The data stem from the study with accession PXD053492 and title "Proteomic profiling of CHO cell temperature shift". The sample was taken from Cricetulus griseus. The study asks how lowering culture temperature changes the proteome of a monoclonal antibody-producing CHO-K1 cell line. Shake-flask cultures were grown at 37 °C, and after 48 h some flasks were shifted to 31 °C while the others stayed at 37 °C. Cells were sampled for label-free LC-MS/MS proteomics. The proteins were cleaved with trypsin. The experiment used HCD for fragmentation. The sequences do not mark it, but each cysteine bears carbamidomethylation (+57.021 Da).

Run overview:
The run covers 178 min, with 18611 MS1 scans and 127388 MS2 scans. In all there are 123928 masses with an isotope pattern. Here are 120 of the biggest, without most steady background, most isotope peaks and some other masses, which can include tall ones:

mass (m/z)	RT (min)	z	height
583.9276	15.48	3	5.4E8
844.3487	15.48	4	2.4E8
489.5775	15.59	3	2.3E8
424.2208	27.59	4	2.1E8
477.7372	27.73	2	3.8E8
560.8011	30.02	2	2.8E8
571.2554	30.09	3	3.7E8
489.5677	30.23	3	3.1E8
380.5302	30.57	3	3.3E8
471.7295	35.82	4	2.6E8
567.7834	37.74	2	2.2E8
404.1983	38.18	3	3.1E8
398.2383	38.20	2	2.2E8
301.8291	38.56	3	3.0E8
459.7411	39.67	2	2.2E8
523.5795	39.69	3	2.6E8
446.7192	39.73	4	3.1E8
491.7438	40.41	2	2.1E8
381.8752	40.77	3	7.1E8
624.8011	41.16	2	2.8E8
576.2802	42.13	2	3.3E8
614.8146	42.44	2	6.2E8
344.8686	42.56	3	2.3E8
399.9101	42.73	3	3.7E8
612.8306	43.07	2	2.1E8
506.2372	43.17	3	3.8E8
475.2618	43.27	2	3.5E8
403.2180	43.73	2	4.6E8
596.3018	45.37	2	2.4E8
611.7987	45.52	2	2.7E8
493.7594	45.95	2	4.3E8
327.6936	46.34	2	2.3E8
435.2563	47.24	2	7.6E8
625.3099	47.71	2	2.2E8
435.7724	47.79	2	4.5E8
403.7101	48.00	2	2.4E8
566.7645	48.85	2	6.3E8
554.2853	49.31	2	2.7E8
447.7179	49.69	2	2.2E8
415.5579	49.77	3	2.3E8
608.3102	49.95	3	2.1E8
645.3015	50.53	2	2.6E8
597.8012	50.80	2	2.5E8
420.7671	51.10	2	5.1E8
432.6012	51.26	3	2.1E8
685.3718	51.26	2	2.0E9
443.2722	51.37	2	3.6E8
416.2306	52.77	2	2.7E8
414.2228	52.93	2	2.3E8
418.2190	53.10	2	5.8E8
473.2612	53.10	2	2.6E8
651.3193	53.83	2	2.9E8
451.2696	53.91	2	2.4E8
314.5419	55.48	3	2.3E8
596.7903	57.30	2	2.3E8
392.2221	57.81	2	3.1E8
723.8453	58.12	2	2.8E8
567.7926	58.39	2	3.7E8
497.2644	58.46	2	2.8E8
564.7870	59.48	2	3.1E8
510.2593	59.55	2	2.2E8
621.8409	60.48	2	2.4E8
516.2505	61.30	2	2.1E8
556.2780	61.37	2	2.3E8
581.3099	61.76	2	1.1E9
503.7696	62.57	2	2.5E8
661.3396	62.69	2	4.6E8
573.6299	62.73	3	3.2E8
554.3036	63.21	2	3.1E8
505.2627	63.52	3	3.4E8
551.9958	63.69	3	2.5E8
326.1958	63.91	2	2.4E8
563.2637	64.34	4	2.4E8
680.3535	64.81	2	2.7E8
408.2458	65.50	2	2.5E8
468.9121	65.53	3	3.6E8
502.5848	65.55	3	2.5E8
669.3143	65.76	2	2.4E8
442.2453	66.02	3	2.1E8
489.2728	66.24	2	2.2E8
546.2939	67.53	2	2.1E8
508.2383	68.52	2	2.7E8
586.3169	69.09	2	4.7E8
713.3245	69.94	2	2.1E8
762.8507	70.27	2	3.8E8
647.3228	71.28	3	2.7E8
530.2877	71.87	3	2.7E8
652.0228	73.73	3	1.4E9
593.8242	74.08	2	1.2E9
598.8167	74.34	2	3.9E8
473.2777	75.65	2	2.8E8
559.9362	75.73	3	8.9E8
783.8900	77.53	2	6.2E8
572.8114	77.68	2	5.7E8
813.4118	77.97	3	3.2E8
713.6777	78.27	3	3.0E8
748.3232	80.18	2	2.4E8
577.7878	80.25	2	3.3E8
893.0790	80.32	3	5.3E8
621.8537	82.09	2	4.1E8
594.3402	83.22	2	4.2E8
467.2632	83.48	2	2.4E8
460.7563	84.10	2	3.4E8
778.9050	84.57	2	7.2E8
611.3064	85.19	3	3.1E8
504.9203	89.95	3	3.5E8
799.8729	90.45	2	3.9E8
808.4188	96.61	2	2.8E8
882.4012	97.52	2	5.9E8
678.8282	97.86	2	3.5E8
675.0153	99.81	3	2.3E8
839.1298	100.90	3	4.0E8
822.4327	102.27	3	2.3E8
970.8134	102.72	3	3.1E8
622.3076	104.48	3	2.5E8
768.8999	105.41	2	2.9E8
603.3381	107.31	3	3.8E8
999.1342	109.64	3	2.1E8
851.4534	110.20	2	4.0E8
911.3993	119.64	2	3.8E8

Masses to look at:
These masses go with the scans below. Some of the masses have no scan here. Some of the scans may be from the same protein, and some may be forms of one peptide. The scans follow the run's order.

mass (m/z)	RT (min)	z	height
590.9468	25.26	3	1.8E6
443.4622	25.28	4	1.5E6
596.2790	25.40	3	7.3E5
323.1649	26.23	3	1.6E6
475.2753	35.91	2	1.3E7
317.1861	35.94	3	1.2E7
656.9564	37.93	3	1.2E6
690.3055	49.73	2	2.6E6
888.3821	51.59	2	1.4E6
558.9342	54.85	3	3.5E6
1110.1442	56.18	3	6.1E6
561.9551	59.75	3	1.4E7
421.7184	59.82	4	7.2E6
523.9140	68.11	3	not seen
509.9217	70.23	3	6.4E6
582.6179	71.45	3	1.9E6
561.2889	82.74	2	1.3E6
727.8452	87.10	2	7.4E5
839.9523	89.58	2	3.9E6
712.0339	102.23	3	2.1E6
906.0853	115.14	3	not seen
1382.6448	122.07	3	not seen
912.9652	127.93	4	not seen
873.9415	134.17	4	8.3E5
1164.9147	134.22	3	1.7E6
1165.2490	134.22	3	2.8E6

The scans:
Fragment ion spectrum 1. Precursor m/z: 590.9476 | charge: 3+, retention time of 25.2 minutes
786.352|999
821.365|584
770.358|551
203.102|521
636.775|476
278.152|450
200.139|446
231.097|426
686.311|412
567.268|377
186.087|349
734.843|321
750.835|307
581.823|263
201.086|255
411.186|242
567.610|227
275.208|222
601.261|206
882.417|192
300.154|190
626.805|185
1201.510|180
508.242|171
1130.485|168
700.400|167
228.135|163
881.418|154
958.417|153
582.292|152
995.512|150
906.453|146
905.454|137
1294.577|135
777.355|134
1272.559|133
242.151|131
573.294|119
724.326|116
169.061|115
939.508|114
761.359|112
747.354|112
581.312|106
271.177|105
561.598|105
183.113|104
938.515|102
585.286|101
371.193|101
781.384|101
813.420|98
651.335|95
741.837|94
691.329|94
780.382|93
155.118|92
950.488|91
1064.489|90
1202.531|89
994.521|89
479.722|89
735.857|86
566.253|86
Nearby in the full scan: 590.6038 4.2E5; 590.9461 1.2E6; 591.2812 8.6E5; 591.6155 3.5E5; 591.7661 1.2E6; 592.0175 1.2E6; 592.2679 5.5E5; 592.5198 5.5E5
Labelled peaks: 278.15 (y(2) +MK), 508.24 (y(4) +TE), 724.33 (y(6) +TD), 821.37 (y(7) +P), 411.19 (y(7)^2), 958.42 (y(8) +H), 479.72 (y(8)^2), 1130.49 (y(10) +GD), 1201.51 (y(11) +A), 601.26 (y(11)^2), 1272.56 (y(12) +A), 636.78 (y(12)^2), 686.31 (y(13)^2 +V), 750.84 (y(14)^2 +E), 786.35 (y(15)^2 +A), 567.27 (y(16)^3 +K), 200.14 (b(2) +AK), 271.18 (b(3) +A), 813.42 (b(9)), 950.49 (b(10) +H), 747.35 (b(15)^2), 741.84 (y(14)-H2O^2), 777.36 (y(15)-H2O^2), 183.11 (b(2)-NH3), 201.09 (int. AE), 203.10 (int. TE-CO), 231.10 (int. TE), 242.15 (int. VAA), 300.15 (int. AEV), 371.19 (int. AEVA)
Best match: AKAEVAAGDHPTDTEMK
Confidence in the match: 99%
Protein: peptidylprolyl isomerase (Fkbp4, A0A9J7JZX2)

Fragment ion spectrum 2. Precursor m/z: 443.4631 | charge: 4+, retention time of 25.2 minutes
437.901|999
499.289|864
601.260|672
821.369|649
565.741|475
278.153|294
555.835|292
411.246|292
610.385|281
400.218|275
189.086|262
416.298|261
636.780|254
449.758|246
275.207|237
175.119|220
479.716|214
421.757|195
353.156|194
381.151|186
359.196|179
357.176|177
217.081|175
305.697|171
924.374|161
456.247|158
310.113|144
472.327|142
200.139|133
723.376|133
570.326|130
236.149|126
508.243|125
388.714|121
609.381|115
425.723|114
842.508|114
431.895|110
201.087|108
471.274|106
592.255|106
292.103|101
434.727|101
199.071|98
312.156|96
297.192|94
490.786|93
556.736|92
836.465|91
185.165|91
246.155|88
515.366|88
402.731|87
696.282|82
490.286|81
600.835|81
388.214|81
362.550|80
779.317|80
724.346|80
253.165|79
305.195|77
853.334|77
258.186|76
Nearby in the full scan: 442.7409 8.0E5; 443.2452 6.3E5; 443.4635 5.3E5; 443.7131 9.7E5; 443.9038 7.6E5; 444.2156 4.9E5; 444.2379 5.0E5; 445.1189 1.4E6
The same neutral mass as scan 1, at another charge and at about the same time. The peaks in common include that scan's b(2), y(2), y(4), y(7), y(8)^2, y(11)^2 and y(12)^2.
Labelled peaks: 278.15 (y(2) +MK), 508.24 (y(4) +TE), 821.37 (y(7) +PTD), 479.72 (y(8)^2 +H), 565.74 (y(10)^2 +GD), 601.26 (y(11)^2 +A), 636.78 (y(12)^2 +A), 200.14 (b(2) +AK), 400.22 (b(4) +AE), 499.29 (b(5) +V), 570.33 (b(6) +A), 556.74 (y(10)-H2O^2), 592.26 (y(11)-H2O^2), 253.17 (b(3)-H2O), 310.11 (int. GDH), 381.15 (int. AGDH)
Best match: AKAEVAAGDHPTDTEMK
Confidence in the match: 99%
Protein: peptidylprolyl isomerase (Fkbp4, A0A9J7JZX2)

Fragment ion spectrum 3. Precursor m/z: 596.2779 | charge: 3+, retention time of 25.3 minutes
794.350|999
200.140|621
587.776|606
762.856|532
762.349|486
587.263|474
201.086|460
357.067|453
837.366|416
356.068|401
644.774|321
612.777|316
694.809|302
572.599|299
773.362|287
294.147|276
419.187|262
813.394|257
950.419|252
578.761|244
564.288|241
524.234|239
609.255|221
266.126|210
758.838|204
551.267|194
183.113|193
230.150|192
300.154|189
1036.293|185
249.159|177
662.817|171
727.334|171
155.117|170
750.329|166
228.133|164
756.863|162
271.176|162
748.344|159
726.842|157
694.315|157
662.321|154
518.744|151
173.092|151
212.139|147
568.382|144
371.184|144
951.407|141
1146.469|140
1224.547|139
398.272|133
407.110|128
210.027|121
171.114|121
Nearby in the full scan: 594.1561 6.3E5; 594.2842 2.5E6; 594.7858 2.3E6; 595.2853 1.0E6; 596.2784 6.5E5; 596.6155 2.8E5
Against scan 2, the neutral mass is about 15.99 Da heavier. Shared peaks include scan 2's b(2). Moved by the same mass, divided by the ion's charge: scan 2's y(2) to 294.15, y(4) to 524.23, y(7) to 837.37, y(11)^2 to 609.26, y(12)^2 to 644.77.
Labelled peaks: 294.15 (y(2) +M[Oxidation]K), 524.23 (y(4) +TE), 837.37 (y(7) +PTD), 419.19 (y(7)^2), 1146.47 (y(10) +GDH), 609.26 (y(11)^2 +A), 644.77 (y(12)^2 +A), 694.32 (y(13)^2 +V), 758.84 (y(14)^2 +E), 794.35 (y(15)^2 +A), 572.60 (y(16)^3 +K), 200.14 (b(2) +AK), 271.18 (b(3) +A), 813.39 (b(9)), 230.15 (y(2)-CH4SO), 773.36 (y(7)-CH4SO), 1224.55 (y(12)-CH4SO), 612.78 (y(12)-CH4SO^2), 750.33 (y(14)-NH3^2), 762.35 (y(15)-CH4SO^2), 183.11 (b(2)-NH3), 300.15 (int. AEV), 762.86 (y(15)-CH4SO^2+i)
Best match: AKAEVAAGDHPTDTEM[Oxidation]K
Confidence in the match: 99%
Protein: peptidylprolyl isomerase (Fkbp4, A0A9J7JZX2)

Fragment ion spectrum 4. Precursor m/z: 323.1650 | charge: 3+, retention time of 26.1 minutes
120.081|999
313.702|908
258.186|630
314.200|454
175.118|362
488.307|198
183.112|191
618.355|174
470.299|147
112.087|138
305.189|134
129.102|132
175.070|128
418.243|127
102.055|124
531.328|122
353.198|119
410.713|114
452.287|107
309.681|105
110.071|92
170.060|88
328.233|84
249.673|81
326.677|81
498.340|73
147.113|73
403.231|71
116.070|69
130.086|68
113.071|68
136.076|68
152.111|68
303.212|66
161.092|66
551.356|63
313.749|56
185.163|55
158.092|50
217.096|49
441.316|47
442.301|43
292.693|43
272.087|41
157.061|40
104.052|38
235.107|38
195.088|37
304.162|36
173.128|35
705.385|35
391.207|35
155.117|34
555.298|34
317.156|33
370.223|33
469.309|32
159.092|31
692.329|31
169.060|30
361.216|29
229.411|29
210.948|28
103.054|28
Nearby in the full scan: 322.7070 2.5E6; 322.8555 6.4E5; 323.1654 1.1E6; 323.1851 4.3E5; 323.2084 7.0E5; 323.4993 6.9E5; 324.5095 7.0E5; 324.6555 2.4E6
Labelled peaks: 147.11 (y(1) +K), 303.21 (y(2) +R), 152.11 (y(2)^2), 418.24 (y(3) +D), 531.33 (y(4) +L), 618.36 (y(5) +S), 309.68 (y(5)^2), 705.39 (y(6) +S), 353.20 (y(6)^2), 410.71 (y(7)^2 +D), 129.10 (y(1)-H2O), 130.09 (y(1)-NH3), 235.11 (a(2)), 112.09 (R-NH3 immonium), 120.08 (F immonium)
Best match: FDSSLDRK
Confidence in the match: 99%
Protein: peptidylprolyl isomerase (Fkbp4, A0A9J7JZX2)

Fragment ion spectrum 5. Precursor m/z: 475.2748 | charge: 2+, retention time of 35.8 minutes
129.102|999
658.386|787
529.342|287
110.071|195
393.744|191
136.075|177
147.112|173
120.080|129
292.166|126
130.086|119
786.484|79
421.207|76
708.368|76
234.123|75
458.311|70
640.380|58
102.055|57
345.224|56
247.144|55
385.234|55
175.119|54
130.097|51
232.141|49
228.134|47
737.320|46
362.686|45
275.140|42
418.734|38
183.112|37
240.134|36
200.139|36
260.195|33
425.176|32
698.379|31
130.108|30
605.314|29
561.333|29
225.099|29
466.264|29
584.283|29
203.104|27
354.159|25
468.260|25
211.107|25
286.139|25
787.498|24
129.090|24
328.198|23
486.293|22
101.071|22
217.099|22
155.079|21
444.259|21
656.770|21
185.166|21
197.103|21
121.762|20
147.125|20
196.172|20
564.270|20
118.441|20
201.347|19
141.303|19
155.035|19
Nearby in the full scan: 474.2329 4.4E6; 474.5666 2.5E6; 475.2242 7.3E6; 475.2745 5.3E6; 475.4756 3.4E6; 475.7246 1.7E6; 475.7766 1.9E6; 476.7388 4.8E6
Labelled peaks: 175.12 (y(1) +R), 232.14 (y(2) +G), 345.22 (y(3) +L), 458.31 (y(4) +L), 529.34 (y(5) +A), 658.39 (y(6) +E), 786.48 (y(7) +K), 393.74 (y(7)^2), 292.17 (b(2) +YK), 421.21 (b(3) +E), 328.20 (y(3)-NH3), 640.38 (y(6)-H2O), 385.23 (y(7)-NH3^2), 275.14 (b(2)-NH3), 466.26 (prec-H2O^2), 102.06 (E immonium), 136.08 (Y immonium)
Best match: YKEALLGR
Confidence in the match: 99%
Protein: Rho GDP-dissociation inhibitor 1 (Arhgdia, G3GXB0)

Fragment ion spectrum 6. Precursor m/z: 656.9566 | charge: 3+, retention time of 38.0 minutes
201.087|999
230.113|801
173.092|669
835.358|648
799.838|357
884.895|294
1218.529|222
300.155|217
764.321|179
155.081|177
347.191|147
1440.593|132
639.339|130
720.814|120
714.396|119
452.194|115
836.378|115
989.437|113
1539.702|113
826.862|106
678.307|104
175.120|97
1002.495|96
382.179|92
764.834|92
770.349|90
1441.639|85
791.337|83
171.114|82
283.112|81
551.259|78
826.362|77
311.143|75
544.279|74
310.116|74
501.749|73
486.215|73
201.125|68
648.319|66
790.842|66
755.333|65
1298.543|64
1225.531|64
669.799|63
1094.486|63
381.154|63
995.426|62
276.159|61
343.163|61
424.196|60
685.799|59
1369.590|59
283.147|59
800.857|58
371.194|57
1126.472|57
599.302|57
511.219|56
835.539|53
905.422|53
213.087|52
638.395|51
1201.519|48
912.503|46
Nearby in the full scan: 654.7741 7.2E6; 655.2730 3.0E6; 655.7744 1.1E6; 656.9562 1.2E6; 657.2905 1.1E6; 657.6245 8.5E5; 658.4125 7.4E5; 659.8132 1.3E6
Labelled peaks: 230.11 (y(2) +PN), 1218.53 (y(11)), 764.32 (y(14)^2 +GDH), 799.84 (y(15)^2 +A), 835.36 (y(16)^2 +A), 884.90 (y(17)^2 +V), 201.09 (b(2) +AE), 300.16 (b(3) +V), 371.19 (b(4) +A), 213.09 (y(2)-NH3), 790.84 (y(15)-H2O^2), 173.09 (a(2)), 171.11 (int. VA), 310.12 (int. GDH), 381.15 (int. AGDH), 791.34 (y(15)-H2O^2+i)
Best match: AEVAAGDHPTDTEMKGEPN
Confidence in the match: 90%
Protein: peptidylprolyl isomerase (Fkbp4, A0A9J7JZX2)

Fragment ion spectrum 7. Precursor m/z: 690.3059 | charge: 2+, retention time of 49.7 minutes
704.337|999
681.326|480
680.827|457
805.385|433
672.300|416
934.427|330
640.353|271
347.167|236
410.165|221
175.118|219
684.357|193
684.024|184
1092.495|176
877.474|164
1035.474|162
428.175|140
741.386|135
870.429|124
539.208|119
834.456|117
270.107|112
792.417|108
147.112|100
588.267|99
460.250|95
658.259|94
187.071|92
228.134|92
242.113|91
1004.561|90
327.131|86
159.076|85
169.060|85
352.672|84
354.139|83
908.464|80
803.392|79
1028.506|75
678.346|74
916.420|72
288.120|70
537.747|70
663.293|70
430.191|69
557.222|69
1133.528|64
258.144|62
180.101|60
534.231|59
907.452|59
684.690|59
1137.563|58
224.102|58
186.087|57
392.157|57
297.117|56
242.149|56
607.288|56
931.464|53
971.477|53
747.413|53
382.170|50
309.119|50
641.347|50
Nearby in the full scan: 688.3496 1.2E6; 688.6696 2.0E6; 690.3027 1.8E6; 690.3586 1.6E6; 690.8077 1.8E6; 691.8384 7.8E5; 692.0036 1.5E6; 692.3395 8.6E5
Labelled peaks: 175.12 (y(1) +R), 347.17 (y(3) +GD), 460.25 (y(4) +I), 607.29 (y(5) +M[Oxidation]), 704.34 (y(6) +P), 352.67 (y(6)^2), 805.39 (y(7) +T), 934.43 (y(8) +E), 1035.47 (y(9) +T), 1092.50 (y(10) +G), 187.07 (b(2) +EG), 288.12 (b(3) +T), 741.39 (y(7)-CH4SO), 870.43 (y(8)-CH4SO), 916.42 (y(8)-H2O), 971.48 (y(9)-CH4SO), 537.75 (y(10)-H2O^2), 588.27 (y(11)-H2O^2), 169.06 (b(2)-H2O), 270.11 (b(3)-H2O), 327.13 (b(4)-H2O), 428.18 (b(5)-H2O), 557.22 (b(6)-H2O), 159.08 (a(2))
Best match: EGTGTETPM[Oxidation]IGDR
Confidence in the match: 99%
Protein: peptidylprolyl isomerase (Fkbp4, A0A9J7JZX2)

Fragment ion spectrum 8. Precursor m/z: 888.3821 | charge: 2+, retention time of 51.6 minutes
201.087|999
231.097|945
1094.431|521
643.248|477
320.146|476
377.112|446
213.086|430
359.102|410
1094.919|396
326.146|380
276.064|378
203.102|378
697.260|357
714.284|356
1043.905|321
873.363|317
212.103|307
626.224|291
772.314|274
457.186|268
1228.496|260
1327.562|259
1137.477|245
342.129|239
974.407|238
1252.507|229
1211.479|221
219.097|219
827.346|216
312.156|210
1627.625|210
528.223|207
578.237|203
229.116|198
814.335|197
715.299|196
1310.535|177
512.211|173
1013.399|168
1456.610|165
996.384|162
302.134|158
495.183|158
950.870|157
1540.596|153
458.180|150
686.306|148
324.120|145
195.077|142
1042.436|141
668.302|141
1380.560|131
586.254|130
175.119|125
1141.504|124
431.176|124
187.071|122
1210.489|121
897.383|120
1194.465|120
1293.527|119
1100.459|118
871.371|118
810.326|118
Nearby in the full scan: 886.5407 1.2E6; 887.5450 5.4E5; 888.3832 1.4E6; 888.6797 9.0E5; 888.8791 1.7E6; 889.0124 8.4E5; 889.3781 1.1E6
Labelled peaks: 219.10 (y(2) +EA), 320.15 (y(3) +T), 187.07 (b(2) +GE), 512.21 (b(5) +PNN), 643.25 (b(6) +M), 714.28 (b(7) +A), 1013.40 (b(10) +GNQ), 1100.46 (b(11) +S), 1228.50 (b(12) +Q), 1327.56 (b(13) +V), 1456.61 (b(14) +E), 201.09 (y(2)-H2O), 302.13 (y(3)-H2O), 431.18 (y(4)-H2O), 495.18 (b(5)-NH3), 626.22 (b(6)-NH3), 697.26 (b(7)-NH3), 996.38 (b(10)-NH3), 1210.49 (b(12)-H2O), 1211.48 (b(12)-NH3), 1310.54 (b(13)-NH3), 326.15 (int. PNN), 457.19 (int. PNNM), 528.22 (int. PNNMA)
Best match: GEPNNMAGNQSQVETEA
Confidence in the match: 90%
Protein: peptidylprolyl isomerase (Fkbp4, A0A9J7JZX2)

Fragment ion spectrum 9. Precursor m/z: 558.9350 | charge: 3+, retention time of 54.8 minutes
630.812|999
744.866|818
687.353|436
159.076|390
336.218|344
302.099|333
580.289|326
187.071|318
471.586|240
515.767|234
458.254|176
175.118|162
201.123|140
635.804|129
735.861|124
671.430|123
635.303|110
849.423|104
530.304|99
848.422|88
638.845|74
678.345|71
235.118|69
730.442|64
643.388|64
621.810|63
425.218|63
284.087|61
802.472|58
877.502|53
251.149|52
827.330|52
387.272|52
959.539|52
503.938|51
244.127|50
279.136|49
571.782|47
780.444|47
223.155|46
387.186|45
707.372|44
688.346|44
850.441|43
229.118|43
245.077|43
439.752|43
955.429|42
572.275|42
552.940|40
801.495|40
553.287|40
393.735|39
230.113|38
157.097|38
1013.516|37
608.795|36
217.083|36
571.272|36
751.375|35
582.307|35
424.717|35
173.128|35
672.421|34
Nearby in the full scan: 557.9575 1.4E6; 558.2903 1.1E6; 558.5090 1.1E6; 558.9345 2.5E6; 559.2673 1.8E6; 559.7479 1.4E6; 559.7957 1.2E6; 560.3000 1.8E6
Labelled peaks: 175.12 (y(1) +R), 671.43 (y(6)), 336.22 (y(6)^2), 393.74 (y(7)^2 +D), 458.25 (y(8)^2 +E), 515.77 (y(9)^2 +D), 580.29 (y(10)^2 +E), 630.81 (y(11)^2 +T), 687.35 (y(12)^2 +L), 744.87 (y(13)^2 +D), 187.07 (b(2) +GE), 302.10 (b(3) +D), 621.81 (y(11)-H2O^2), 678.35 (y(12)-H2O^2), 735.86 (y(13)-H2O^2), 284.09 (b(3)-H2O), 159.08 (a(2)), 201.12 (int. DL-CO), 217.08 (int. ED-CO), 229.12 (int. DL), 245.08 (int. ED)
Best match: GEDLTEDEDGGIIRR
Confidence in the match: 99%
Protein: peptidylprolyl isomerase (Fkbp4, A0A9J7JZX2)

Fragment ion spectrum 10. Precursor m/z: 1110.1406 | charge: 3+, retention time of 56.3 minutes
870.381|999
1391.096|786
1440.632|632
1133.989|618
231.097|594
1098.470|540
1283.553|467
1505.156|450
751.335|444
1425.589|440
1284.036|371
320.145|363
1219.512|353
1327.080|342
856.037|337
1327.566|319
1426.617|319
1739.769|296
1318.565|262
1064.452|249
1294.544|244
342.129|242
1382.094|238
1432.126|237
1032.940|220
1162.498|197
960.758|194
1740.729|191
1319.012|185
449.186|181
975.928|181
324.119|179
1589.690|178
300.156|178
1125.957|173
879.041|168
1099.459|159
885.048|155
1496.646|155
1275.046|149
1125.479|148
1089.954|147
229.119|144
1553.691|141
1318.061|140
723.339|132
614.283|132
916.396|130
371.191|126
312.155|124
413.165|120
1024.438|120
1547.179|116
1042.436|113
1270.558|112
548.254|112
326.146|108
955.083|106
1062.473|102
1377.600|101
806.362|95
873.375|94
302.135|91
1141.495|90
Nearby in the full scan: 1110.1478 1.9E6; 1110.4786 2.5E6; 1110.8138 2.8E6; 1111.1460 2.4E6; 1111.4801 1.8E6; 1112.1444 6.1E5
Relative to scan 6, the neutral mass is about 1359.55 Da heavier. The peaks in common include scan 6's b(3) and b(4). Moved by the same mass: that scan's y(2) to 1589.69 (y(15) here).
Labelled peaks: 320.15 (y(3) +TEA), 449.19 (y(4) +E), 548.25 (y(5) +V), 1062.47 (y(10)), 1589.69 (y(15)), 300.16 (b(3) +AEV), 371.19 (b(4) +A), 614.28 (b(7) +AGD), 751.34 (b(8) +H), 1064.45 (b(11) +PTD), 1294.54 (b(13) +TE), 1425.59 (b(14) +M), 1553.69 (b(15) +K), 1739.77 (b(17) +GE), 870.38 (b(17)^2), 975.93 (b(19)^2 +PN), 1032.94 (b(20)^2 +N), 1098.47 (b(21)^2 +M), 1133.99 (b(22)^2 +A), 1162.50 (b(23)^2 +G), 1219.51 (b(24)^2 +N), 1283.55 (b(25)^2 +Q), 1327.08 (b(26)^2 +S), 1391.10 (b(27)^2 +Q), 1440.63 (b(28)^2 +V), 1505.16 (b(29)^2 +E), 302.14 (y(3)-H2O), 1024.44 (b(20)-NH3^2), 1089.95 (b(21)-NH3^2), 1125.48 (b(22)-NH3^2), 1275.05 (b(25)-NH3^2), 1318.06 (b(26)-H2O^2), 1318.57 (b(26)-NH3^2), 1382.09 (b(27)-H2O^2), 1432.13 (b(28)-NH3^2), 1496.65 (b(29)-NH3^2), 1547.18 (b(30)-NH3^2), 723.34 (a(8)), 229.12 (int. EV), 231.10 (int. TE), 326.15 (int. PNN)
Best match: AEVAAGDHPTDTEMKGEPNNMAGNQSQVETEA
Confidence in the match: 99%
Protein: peptidylprolyl isomerase (Fkbp4, A0A9J7JZX2)

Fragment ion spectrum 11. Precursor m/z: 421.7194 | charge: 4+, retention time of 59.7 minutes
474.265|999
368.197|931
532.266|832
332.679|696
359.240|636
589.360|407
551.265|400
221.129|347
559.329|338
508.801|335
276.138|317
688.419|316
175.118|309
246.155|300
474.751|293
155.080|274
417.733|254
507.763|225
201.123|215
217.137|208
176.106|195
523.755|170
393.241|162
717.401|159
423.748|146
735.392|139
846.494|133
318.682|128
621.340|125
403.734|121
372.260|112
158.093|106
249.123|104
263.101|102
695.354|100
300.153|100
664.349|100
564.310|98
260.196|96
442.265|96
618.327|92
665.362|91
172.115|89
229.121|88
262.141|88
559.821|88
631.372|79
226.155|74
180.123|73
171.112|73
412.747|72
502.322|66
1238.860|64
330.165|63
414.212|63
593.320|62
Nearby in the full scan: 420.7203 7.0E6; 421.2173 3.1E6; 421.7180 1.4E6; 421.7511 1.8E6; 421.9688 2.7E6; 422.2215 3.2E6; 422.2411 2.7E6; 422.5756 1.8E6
Labelled peaks: 175.12 (y(1) +R), 246.16 (y(2) +A), 359.24 (y(3) +L), 180.12 (y(3)^2), 474.27 (y(4) +D), 621.34 (y(5) +F), 414.21 (b(4)), 551.27 (b(5) +H), 276.14 (b(5)^2), 664.35 (b(6) +L), 332.68 (b(6)^2), 735.39 (b(7) +A), 368.20 (b(7)^2), 417.73 (b(8)^2 +V), 474.75 (b(9)^2 +N), 532.27 (b(10)^2 +D), 158.09 (y(1)-NH3), 229.12 (y(4)-NH3^2), 523.76 (b(10)-NH3^2), 171.11 (int. AV), 263.10 (int. DF), 300.15 (int. DLA)
Best match: RGEAHLAVNDFDLAR
Confidence in the match: 99%
Protein: peptidylprolyl isomerase (Fkbp4, A0A9J7JZX2)

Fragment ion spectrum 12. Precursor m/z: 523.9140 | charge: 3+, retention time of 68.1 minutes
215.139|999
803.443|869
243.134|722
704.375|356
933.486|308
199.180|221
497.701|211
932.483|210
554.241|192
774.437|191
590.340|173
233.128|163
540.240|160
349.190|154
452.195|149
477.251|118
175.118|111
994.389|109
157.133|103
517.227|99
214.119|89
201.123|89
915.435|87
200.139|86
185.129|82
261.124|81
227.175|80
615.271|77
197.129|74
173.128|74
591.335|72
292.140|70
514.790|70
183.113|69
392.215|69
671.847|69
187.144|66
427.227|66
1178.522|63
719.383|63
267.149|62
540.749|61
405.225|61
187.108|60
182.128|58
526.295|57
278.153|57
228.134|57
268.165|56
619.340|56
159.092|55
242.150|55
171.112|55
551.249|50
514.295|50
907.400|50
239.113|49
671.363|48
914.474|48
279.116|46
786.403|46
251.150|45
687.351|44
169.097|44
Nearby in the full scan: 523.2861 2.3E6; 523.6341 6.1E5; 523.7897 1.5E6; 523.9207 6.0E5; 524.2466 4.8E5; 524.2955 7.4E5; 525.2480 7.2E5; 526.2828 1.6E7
Labelled peaks: 392.22 (y(3) +PYI), 517.23 (b(4)), 994.39 (b(8)), 497.70 (b(8)^2), 554.24 (b(9)^2 +I), 1178.52 (b(10) +A)
Best match: HHNQPYCGIAPYI
Confidence in the match: 50%
Not ruled out: none of these - 50%
Protein: U1 small nuclear ribonucleoprotein 70 kDa (Snrnp70, G3HZY5), if the peptide is right

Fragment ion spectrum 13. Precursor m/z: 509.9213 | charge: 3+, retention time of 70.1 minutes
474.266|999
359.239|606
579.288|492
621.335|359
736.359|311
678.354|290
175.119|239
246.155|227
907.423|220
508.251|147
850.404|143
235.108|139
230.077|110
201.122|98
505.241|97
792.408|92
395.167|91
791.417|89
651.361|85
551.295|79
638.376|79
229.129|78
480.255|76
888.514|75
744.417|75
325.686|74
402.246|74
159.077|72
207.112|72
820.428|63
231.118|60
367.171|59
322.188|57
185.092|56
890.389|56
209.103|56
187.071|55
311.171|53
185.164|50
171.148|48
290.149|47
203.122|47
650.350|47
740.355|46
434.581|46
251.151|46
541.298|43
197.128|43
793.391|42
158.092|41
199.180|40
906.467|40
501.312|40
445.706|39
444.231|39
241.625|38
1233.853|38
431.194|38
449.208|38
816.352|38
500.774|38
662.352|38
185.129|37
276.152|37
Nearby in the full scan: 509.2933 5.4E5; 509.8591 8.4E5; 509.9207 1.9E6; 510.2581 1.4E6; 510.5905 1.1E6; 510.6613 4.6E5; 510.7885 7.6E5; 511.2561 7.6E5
Compared with scan 11, the neutral mass is about 156.11 Da lighter. Shared peaks include scan 11's y(1), y(2), y(3), y(4) and y(5). Shifted by that mass, divided by the ion's charge: that scan's b(5) to 395.17 (b(4) here), b(6) to 508.25 (b(5) here), b(7) to 579.29 (b(6) here), b(7)^2 to 290.15 (b(6)^2 here).
Labelled peaks: 175.12 (y(1) +R), 246.16 (y(2) +A), 359.24 (y(3) +L), 474.27 (y(4) +D), 621.34 (y(5) +F), 311.17 (y(5)^2), 736.36 (y(6) +D), 850.40 (y(7) +N), 187.07 (b(2) +GE), 395.17 (b(4) +AH), 508.25 (b(5) +L), 579.29 (b(6) +A), 290.15 (b(6)^2), 678.35 (b(7) +V), 907.42 (b(9) +ND), 158.09 (y(1)-NH3), 229.13 (y(2)-NH3), 445.71 (b(9)-NH3^2), 159.08 (a(2)), 367.17 (a(4)), 480.26 (a(5)), 551.30 (a(6)), 185.13 (int. LA), 209.10 (int. AH), 230.08 (int. ND), 251.15 (int. HL), 322.19 (int. AHL)
Best match: GEAHLAVNDFDLAR
Confidence in the match: 99%
Protein: peptidylprolyl isomerase (Fkbp4, A0A9J7JZX2)
Further peaks fit a co-eluting peptide: MVVNEGADGGQSVYHIHLHVLGGR (5+, m/z 509.86): 231.12 (b(2)), 402.25 (y(4)), 501.31 (y(5)), 638.38 (y(6)), 816.35 (b(8)), 888.51 (y(8))

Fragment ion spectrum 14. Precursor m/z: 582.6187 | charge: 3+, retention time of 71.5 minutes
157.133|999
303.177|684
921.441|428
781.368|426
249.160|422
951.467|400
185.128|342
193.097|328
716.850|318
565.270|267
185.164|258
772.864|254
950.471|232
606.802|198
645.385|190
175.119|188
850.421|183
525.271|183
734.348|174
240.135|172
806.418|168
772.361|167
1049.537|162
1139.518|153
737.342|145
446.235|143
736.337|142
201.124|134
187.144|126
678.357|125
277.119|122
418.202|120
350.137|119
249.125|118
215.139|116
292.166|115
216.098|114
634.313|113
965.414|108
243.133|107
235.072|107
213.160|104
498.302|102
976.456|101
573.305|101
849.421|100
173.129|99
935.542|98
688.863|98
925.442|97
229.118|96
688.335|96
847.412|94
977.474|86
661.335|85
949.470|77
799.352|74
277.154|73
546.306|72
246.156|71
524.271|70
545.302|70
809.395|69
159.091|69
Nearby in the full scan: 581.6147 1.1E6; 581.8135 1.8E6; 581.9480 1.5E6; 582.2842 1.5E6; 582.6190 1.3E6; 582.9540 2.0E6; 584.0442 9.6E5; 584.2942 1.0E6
Labelled peaks: 175.12 (y(1) +R), 303.18 (y(2) +Q), 418.20 (y(3) +D), 565.27 (y(4) +F), 678.36 (y(5) +L), 806.42 (y(6) +Q), 921.44 (y(7) +D), 1049.54 (y(8) +K), 525.27 (y(8)^2), 606.80 (y(9)^2 +Y), 688.34 (y(10)^2 +Y), 716.85 (y(11)^2 +G), 781.37 (y(12)^2 +E), 185.13 (b(2) +AL), 661.34 (y(5)-NH3), 772.36 (y(12)-H2O^2), 157.13 (a(2)), 215.14 (int. LE-CO), 243.13 (int. LE), 292.17 (int. YK), 350.14 (int. EGY), 772.86 (y(12)-H2O^2+i)
Best match: ALEGYYKDQLFDQR
Confidence in the match: 99%
Protein: peptidylprolyl isomerase (Fkbp4, A0A9J7JZX2)

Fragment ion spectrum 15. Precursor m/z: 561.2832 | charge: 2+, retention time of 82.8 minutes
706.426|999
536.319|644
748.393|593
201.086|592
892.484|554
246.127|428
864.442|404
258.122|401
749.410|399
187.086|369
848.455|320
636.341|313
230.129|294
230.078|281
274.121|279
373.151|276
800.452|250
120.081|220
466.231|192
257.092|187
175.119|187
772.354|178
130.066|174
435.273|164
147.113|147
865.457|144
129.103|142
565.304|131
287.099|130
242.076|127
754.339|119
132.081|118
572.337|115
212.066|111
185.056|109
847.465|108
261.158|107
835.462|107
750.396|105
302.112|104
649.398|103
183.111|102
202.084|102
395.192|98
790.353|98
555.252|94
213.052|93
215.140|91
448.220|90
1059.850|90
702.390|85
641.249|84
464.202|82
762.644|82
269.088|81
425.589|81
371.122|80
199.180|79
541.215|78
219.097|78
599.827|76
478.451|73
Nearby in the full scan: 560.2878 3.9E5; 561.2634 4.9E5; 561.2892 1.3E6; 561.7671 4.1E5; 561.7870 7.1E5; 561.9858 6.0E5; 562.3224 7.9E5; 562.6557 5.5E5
Labelled peaks: 147.11 (y(1) +K), 395.19 (y(3) +TM[Oxidation]), 466.23 (y(4) +A), 565.30 (y(5) +V), 636.34 (y(6) +A), 749.41 (y(7) +I), 864.44 (y(8) +D), 258.12 (b(2) +AW), 373.15 (b(3) +D), 129.10 (y(1)-H2O), 448.22 (y(4)-H2O), 572.34 (y(6)-CH4SO), 800.45 (y(8)-CH4SO), 230.13 (a(2))
Best match: AWDIAVATM[Oxidation]K
Confidence in the match: 99%
Protein: peptidylprolyl isomerase (Fkbp4, A0A9J7JZX2)

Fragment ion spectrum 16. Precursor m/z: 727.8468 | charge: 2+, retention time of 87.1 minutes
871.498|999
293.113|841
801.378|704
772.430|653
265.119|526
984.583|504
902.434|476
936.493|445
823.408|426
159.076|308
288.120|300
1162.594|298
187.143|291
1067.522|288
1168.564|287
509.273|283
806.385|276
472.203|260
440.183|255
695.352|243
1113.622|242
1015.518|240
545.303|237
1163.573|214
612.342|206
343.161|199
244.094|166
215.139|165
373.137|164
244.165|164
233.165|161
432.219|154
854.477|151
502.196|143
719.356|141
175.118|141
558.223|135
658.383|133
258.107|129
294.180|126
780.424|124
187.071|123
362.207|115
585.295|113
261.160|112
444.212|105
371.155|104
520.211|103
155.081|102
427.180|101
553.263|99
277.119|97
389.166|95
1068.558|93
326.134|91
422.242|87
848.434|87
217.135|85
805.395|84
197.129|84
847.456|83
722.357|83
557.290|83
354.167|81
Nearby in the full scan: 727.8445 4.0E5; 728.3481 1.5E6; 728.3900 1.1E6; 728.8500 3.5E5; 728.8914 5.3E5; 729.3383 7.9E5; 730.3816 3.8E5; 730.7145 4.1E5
Labelled peaks: 244.17 (y(2) +PK), 801.38 (y(7)), 902.43 (y(8) +T), 1015.52 (y(9) +L), 1162.59 (y(10) +F), 293.11 (b(2) +YE), 440.18 (b(3) +F), 553.26 (b(4) +L), 265.12 (a(2)), 362.21 (int. FLT), 427.18 (int. EEAP), 558.22 (int. PMEEA)
Best match: YEFLTPMEEAPK
Confidence in the match: 70%
Not ruled out: none of these - 30%
Protein: Rho GDP-dissociation inhibitor 1 (Arhgdia, G3GXB0), if the peptide is right

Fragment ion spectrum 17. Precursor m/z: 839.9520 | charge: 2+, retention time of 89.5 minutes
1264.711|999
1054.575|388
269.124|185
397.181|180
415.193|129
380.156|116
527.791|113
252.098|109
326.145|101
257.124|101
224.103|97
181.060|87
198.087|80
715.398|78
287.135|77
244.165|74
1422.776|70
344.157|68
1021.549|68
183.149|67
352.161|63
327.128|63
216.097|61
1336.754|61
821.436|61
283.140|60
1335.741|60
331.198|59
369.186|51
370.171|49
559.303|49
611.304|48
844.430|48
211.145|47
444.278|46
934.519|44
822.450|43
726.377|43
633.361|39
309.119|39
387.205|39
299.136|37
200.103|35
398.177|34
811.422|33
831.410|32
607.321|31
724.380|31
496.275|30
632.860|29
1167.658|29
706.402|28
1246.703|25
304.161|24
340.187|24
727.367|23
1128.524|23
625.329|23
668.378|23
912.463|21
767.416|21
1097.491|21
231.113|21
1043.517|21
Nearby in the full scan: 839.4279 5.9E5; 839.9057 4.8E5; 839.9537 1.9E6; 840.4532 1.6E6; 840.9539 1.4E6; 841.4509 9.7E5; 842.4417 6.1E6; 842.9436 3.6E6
Labelled peaks: 244.17 (y(2) +PK), 331.20 (y(3) +S), 444.28 (y(4) +I), 559.30 (y(5) +D), 715.40 (y(7) +GV), 844.43 (y(8) +E), 1054.58 (y(10) +PL), 527.79 (y(10)^2), 1167.66 (y(11) +L), 1264.71 (y(12) +P), 632.86 (y(12)^2), 1335.74 (y(13) +A), 668.38 (y(13)^2), 1422.78 (y(14) +S), 257.12 (b(3) +GAQ), 344.16 (b(4) +S), 415.19 (b(5) +A), 625.33 (b(7) +PL), 1246.70 (y(12)-H2O), 767.42 (y(15)-NH3^2), 326.15 (b(4)-H2O), 327.13 (b(4)-NH3), 397.18 (b(5)-H2O), 607.32 (b(7)-H2O), 183.15 (int. PL-CO), 198.09 (int. QS-H2O), 200.10 (int. AQ), 211.15 (int. PL), 216.10 (int. QS), 269.12 (int. AQS-H2O), 287.14 (int. AQS), 340.19 (int. PLE), 496.28 (int. PLEGV), 611.30 (int. PLEGVD), 633.36 (y(12)^2+i), 1336.75 (y(13)+i)
Best match: GAQSAPLPLEGVDISPK
Confidence in the match: 99%
Protein: peptidylprolyl isomerase (Fkbp4, A0A9J7JZX2)

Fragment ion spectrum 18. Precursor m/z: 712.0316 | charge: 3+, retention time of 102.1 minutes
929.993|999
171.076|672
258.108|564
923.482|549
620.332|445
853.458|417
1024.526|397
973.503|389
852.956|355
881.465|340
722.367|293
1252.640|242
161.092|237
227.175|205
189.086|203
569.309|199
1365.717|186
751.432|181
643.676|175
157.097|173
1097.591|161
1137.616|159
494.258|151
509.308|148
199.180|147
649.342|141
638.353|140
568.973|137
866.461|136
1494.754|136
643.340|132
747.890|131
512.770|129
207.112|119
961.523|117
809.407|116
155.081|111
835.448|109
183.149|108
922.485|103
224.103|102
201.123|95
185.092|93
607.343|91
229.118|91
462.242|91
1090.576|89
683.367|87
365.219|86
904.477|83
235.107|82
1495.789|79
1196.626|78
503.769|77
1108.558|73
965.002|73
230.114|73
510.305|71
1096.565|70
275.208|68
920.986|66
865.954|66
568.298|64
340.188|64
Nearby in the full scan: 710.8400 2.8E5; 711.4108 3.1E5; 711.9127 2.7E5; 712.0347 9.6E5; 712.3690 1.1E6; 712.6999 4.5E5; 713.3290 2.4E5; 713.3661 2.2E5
Labelled peaks: 275.21 (y(2) +KK), 509.31 (y(4) +SF), 638.35 (y(5) +E), 751.43 (y(6) +L), 866.46 (y(7) +D), 923.48 (y(8) +G), 462.24 (y(8)^2), 1024.53 (y(9) +T), 512.77 (y(9)^2), 1137.62 (y(10) +L), 569.31 (y(10)^2), 1252.64 (y(11) +D), 1365.72 (y(12) +L), 683.37 (y(12)^2), 1494.75 (y(13) +E), 747.89 (y(13)^2), 852.96 (y(15)^2 +PL), 881.47 (y(16)^2 +G), 929.99 (y(17)^2 +P), 973.50 (y(18)^2 +S), 649.34 (y(18)^3), 189.09 (b(2) +ST), 620.33 (y(5)-H2O), 503.77 (y(9)-H2O^2), 920.99 (y(17)-H2O^2), 965.00 (y(18)-NH3^2), 171.08 (b(2)-H2O), 258.11 (b(3)-H2O), 161.09 (a(2)), 155.08 (int. PG), 157.10 (int. SP-CO), 185.09 (int. SP), 201.12 (int. LD-CO), 207.11 (int. SF-CO), 229.12 (int. LD), 235.11 (int. SF), 340.19 (int. PLE), 365.22 (int. PGPL), 494.26 (int. PGPLE), 568.30 (int. PLELD), 607.34 (int. PGPLEL), 853.46 (y(15)^2+i)
Best match: STSPGPLELDLTGDLESFKK
Confidence in the match: 99%
Protein: Rho GDP-dissociation inhibitor 1 (Arhgdia, G3GXB0)

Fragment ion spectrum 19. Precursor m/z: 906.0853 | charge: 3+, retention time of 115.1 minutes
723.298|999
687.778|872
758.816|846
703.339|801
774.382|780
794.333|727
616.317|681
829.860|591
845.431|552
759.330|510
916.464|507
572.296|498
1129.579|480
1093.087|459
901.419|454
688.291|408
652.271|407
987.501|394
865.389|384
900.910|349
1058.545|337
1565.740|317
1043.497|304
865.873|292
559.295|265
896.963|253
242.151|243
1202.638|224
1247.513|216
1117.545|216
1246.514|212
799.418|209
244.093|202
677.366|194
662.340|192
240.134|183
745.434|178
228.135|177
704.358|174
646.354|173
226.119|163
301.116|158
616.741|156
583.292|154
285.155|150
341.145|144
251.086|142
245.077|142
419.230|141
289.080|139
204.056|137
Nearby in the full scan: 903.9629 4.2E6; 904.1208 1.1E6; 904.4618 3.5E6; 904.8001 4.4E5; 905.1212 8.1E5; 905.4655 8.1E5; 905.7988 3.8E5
Labelled peaks: 559.30 (y(5)), 616.32 (y(6) +G), 703.34 (y(7) +S), 774.38 (y(8) +A), 845.43 (y(9) +A), 916.46 (y(10) +A), 987.50 (y(11) +A), 1058.55 (y(12) +A), 1129.58 (y(13) +A), 226.12 (b(3) +GPA), 341.15 (b(4) +D), 285.16 (int. AAAA)
Best match: GPADMASQCWGAAAAAAAAAAAASGGAQQR
Confidence in the match: 90%
Protein: AT-rich interaction domain 1A (Arid1a, A0A8C2N3K2)

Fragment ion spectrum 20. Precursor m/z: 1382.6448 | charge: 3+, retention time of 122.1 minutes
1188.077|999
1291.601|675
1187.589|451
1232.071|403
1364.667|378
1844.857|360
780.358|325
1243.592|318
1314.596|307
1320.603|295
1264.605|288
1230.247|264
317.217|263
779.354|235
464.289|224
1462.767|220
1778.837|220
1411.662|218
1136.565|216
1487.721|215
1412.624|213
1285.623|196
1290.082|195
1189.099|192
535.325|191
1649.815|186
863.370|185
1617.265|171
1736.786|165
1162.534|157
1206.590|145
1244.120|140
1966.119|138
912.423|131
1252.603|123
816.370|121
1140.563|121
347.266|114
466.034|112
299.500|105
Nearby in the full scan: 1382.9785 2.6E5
Labelled peaks: 317.22 (y(3) +LGK), 464.29 (y(4) +F), 535.33 (y(5) +A), 1136.57 (y(10)), 1364.67 (y(12) +VE), 1649.82 (y(15) +GEV), 1778.84 (y(16) +E), 1188.08 (y(21)^2), 1252.60 (y(22)^2 +E), 1487.72 (y(26)^2), 1844.86 (y(32)^2), 1291.60 (y(34)^3 +PS), 1243.59 (y(22)-H2O^2), 1736.79 (y(30)-H2O^2)
Best match: VSSPSPTEEEEEDLLEPKLEEEGEVVEN[Deamidated]DEELAFLGK
Confidence in the match: 75%
Not ruled out: none of these - 25%
Protein: AT-rich interaction domain 1A (Arid1a, A0A8C2N3K2), if the peptide is right

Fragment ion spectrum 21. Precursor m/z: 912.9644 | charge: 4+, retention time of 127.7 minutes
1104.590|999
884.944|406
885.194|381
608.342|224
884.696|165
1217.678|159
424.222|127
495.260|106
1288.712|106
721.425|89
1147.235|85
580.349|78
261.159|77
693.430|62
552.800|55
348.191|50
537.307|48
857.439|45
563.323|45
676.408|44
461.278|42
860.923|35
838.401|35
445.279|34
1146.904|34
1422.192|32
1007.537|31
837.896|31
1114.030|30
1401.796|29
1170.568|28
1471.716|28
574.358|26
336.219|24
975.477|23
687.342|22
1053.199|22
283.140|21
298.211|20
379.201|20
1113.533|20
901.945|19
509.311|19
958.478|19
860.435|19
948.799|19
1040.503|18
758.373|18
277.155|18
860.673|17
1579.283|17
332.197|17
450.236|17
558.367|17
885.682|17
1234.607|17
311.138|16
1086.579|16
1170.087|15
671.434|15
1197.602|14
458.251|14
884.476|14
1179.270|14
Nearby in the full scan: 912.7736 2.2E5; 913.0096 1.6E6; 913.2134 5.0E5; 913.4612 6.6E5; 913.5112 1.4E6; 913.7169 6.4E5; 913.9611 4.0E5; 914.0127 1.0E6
Against scan 9, this peptide measures about 1974.05 Da heavier. Recurring here: scan 9's y(6), y(6)^2, y(8)^2 and y(12)^2.
Labelled peaks: 671.43 (y(6)), 336.22 (y(6)^2), 458.25 (y(8)^2 +ED), 687.34 (y(12)^2), 837.90 (y(15)^2 +GED), 901.95 (y(16)^2 +K), 975.48 (y(17)^2 +F), 1113.53 (y(19)^2 +FE), 1170.09 (y(20)^2 +L), 1234.61 (y(21)^2 +E), 1422.19 (y(24)^2 +FEV), 1471.72 (y(25)^2 +V), 1146.90 (y(30)^3), 860.44 (y(30)^4), 1179.27 (y(31)^3 +P), 884.70 (y(31)^4), 1007.54 (b(18)-H2O^2), 838.40 (y(15)^2+i), 884.94 (y(31)^4+i), 885.19 (y(31)^4+2i), 1114.03 (y(19)^2+i), 1147.24 (y(30)^3+i)
Best match: IPPNATLVFEVELFEFKGEDLTEDEDGGIIRR
Confidence in the match: 90%
Protein: peptidylprolyl isomerase (Fkbp4, A0A9J7JZX2)

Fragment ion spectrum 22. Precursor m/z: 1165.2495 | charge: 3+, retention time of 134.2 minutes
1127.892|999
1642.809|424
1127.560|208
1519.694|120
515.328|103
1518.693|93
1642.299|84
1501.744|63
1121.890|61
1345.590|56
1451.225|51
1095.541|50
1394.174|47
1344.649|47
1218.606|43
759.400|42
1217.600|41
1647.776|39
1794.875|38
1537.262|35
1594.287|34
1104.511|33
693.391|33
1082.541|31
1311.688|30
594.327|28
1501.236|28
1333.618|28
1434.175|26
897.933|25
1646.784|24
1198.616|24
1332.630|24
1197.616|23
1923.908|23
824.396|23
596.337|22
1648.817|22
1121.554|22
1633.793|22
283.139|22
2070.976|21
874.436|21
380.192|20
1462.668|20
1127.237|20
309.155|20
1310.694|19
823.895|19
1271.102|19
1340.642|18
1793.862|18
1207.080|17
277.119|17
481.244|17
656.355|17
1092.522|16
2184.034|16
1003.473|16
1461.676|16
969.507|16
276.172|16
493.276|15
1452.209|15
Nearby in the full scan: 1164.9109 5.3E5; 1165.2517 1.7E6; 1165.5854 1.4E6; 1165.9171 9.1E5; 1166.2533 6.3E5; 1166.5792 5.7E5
Labelled peaks: no ion series assigned
Best match: unidentified

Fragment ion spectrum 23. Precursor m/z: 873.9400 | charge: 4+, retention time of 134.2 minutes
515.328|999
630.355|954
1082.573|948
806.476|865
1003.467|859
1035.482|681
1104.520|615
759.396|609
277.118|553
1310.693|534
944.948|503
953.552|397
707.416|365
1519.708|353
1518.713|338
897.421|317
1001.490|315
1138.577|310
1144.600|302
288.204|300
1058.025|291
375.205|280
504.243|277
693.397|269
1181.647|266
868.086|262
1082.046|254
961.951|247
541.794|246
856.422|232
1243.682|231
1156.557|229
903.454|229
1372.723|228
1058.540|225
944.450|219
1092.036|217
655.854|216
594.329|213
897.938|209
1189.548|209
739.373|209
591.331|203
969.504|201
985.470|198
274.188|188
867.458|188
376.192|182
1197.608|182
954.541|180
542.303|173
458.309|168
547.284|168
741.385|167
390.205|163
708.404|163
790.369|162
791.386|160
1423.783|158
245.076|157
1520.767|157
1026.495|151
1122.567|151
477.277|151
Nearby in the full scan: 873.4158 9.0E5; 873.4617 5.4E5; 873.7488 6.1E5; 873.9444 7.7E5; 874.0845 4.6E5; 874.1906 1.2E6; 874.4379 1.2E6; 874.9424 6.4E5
Against scan 21, this peptide measures about 156.10 Da lighter. Moved by the same mass, divided by the ion's charge: that scan's y(6) to 515.33 (y(5) here), y(17)^2 to 897.42 (y(16)^2 here), y(19)^2 to 1035.48 (y(18)^2 here), y(20)^2 to 1092.04 (y(19)^2 here), y(21)^2 to 1156.56 (y(20)^2 here).
Labelled peaks: 288.20 (y(2) +IR), 458.31 (y(4) +GI), 515.33 (y(5) +G), 630.36 (y(6) +D), 759.40 (y(7) +E), 1003.47 (y(9) +ED), 1104.52 (y(10) +T), 1518.71 (y(14)), 897.42 (y(16)^2 +FK), 961.95 (y(17)^2 +E), 1035.48 (y(18)^2 +F), 1092.04 (y(19)^2 +L), 1156.56 (y(20)^2 +E), 594.33 (b(6)), 707.42 (b(7) +L), 806.48 (b(8) +V), 953.55 (b(9) +F), 1082.57 (b(10) +E), 1181.65 (b(11) +V), 1310.69 (b(12) +E), 1423.78 (b(13) +L), 1138.58 (b(20)^2), 741.39 (y(7)-H2O), 856.42 (y(8)-H2O), 985.47 (y(9)-H2O), 1026.50 (y(18)-H2O^2), 245.08 (int. ED), 277.12 (int. FE), 1519.71 (y(14)+i)
Best match: IPPNATLVFEVELFEFKGEDLTEDEDGGIIR
Confidence in the match: 85%
Not ruled out: PIPNATLVFEVELFEFKGEDLTEDEDGGIIR - 15%
Two adjacent residues could be the other way round.
Protein: peptidylprolyl isomerase (Fkbp4, A0A9J7JZX2)

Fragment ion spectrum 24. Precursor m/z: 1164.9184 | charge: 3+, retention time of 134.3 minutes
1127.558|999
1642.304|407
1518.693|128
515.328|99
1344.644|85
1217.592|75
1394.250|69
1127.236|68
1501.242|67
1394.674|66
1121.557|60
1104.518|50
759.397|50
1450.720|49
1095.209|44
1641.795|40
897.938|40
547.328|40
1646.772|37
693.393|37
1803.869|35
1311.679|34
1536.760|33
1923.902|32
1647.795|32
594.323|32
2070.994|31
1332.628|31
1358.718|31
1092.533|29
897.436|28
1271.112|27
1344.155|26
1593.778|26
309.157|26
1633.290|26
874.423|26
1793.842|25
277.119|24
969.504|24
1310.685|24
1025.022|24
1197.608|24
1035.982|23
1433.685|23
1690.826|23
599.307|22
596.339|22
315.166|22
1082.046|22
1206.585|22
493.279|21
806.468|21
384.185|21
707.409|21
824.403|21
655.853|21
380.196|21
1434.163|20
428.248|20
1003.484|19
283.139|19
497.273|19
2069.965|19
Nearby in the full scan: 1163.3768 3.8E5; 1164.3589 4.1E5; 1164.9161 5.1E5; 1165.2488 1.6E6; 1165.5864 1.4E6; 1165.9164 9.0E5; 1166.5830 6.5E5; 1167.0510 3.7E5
The same neutral mass as scan 23, in a different charge state and at about the same time. Shared peaks include that scan's b(8), b(12), y(5), y(7), y(9), y(10), y(14) and y(16)^2.
Labelled peaks: 515.33 (y(5)), 759.40 (y(7) +ED), 380.20 (y(7)^2), 874.42 (y(8) +D), 1003.48 (y(9) +E), 1104.52 (y(10) +T), 1217.59 (y(11) +L), 1332.63 (y(12) +D), 1518.69 (y(14) +GE), 1646.77 (y(15) +K), 1793.84 (y(16) +F), 897.44 (y(16)^2), 2069.97 (y(18) +FE), 1344.16 (y(23)^2), 1641.80 (y(29)^2), 493.28 (b(5)), 594.32 (b(6) +T), 707.41 (b(7) +L), 806.47 (b(8) +V), 1310.69 (b(12)), 1633.29 (y(29)-NH3^2), 283.14 (int. PNA), 309.16 (int. PPN), 315.17 (int. KGE), 384.19 (int. PNAT), 497.27 (int. PNATL), 596.34 (int. PNATLV), 897.94 (y(16)^2+i), 1311.68 (b(12)+i)
Best match: IPPNATLVFEVELFEFKGEDLTEDEDGGIIR
Confidence in the match: 99%
Protein: peptidylprolyl isomerase (Fkbp4, A0A9J7JZX2)

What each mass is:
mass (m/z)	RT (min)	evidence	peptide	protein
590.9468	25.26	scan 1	AKAEVAAGDHPTDTEMK	Fkbp4
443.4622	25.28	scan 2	AKAEVAAGDHPTDTEMK	Fkbp4
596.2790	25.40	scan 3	AKAEVAAGDHPTDTEM[Oxidation]K	Fkbp4
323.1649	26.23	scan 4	FDSSLDRK	Fkbp4
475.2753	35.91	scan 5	YKEALLGR	Arhgdia
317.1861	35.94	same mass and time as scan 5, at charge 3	YKEALLGR	Arhgdia
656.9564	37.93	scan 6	AEVAAGDHPTDTEMKGEPN	Fkbp4
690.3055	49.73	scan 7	EGTGTETPM[Oxidation]IGDR	Fkbp4
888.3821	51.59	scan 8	GEPNNMAGNQSQVETEA	Fkbp4
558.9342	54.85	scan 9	GEDLTEDEDGGIIRR	Fkbp4
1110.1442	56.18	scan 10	AEVAAGDHPTDTEMKGEPNNMAGNQSQVETEA	Fkbp4
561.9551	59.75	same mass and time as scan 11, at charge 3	RGEAHLAVNDFDLAR	Fkbp4
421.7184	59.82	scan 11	RGEAHLAVNDFDLAR	Fkbp4
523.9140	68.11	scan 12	HHNQPYCGIAPYI (uncertain)	Snrnp70, if the peptide is right
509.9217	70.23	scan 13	GEAHLAVNDFDLAR	Fkbp4
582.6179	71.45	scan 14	ALEGYYKDQLFDQR	Fkbp4
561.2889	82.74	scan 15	AWDIAVATM[Oxidation]K	Fkbp4
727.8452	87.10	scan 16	YEFLTPMEEAPK (uncertain)	Arhgdia, if the peptide is right
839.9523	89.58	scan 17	GAQSAPLPLEGVDISPK	Fkbp4
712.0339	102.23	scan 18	STSPGPLELDLTGDLESFKK	Arhgdia
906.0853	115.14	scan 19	GPADMASQCWGAAAAAAAAAAAASGGAQQR	Arid1a
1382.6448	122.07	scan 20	VSSPSPTEEEEEDLLEPKLEEEGEVVEN[Deamidated]DEELAFLGK (uncertain)	Arid1a, if the peptide is right
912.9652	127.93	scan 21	IPPNATLVFEVELFEFKGEDLTEDEDGGIIRR	Fkbp4
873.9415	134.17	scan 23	IPPNATLVFEVELFEFKGEDLTEDEDGGIIR	Fkbp4
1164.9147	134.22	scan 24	IPPNATLVFEVELFEFKGEDLTEDEDGGIIR	Fkbp4
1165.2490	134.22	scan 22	unknown	-

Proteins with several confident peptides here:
- Scans 1, 2, 3, 4, 6, 7, 8, 9, 10, 11, 13, 14, 15, 17, 21, 23 and 24: 14 peptides of peptidylprolyl isomerase (Fkbp4, A0A9J7JZX2). These scans cover residues 12-28, 40-52, 67-74, 89-98, 122-153, 173-186, 359-373 and 425-458 of its 458 residues.
- Scans 5 and 18: 2 peptides of Rho GDP-dissociation inhibitor 1 (Arhgdia, G3GXB0). These scans cover residues 51-58 and 80-99 of its 204 residues. Scan 16 may belong here too.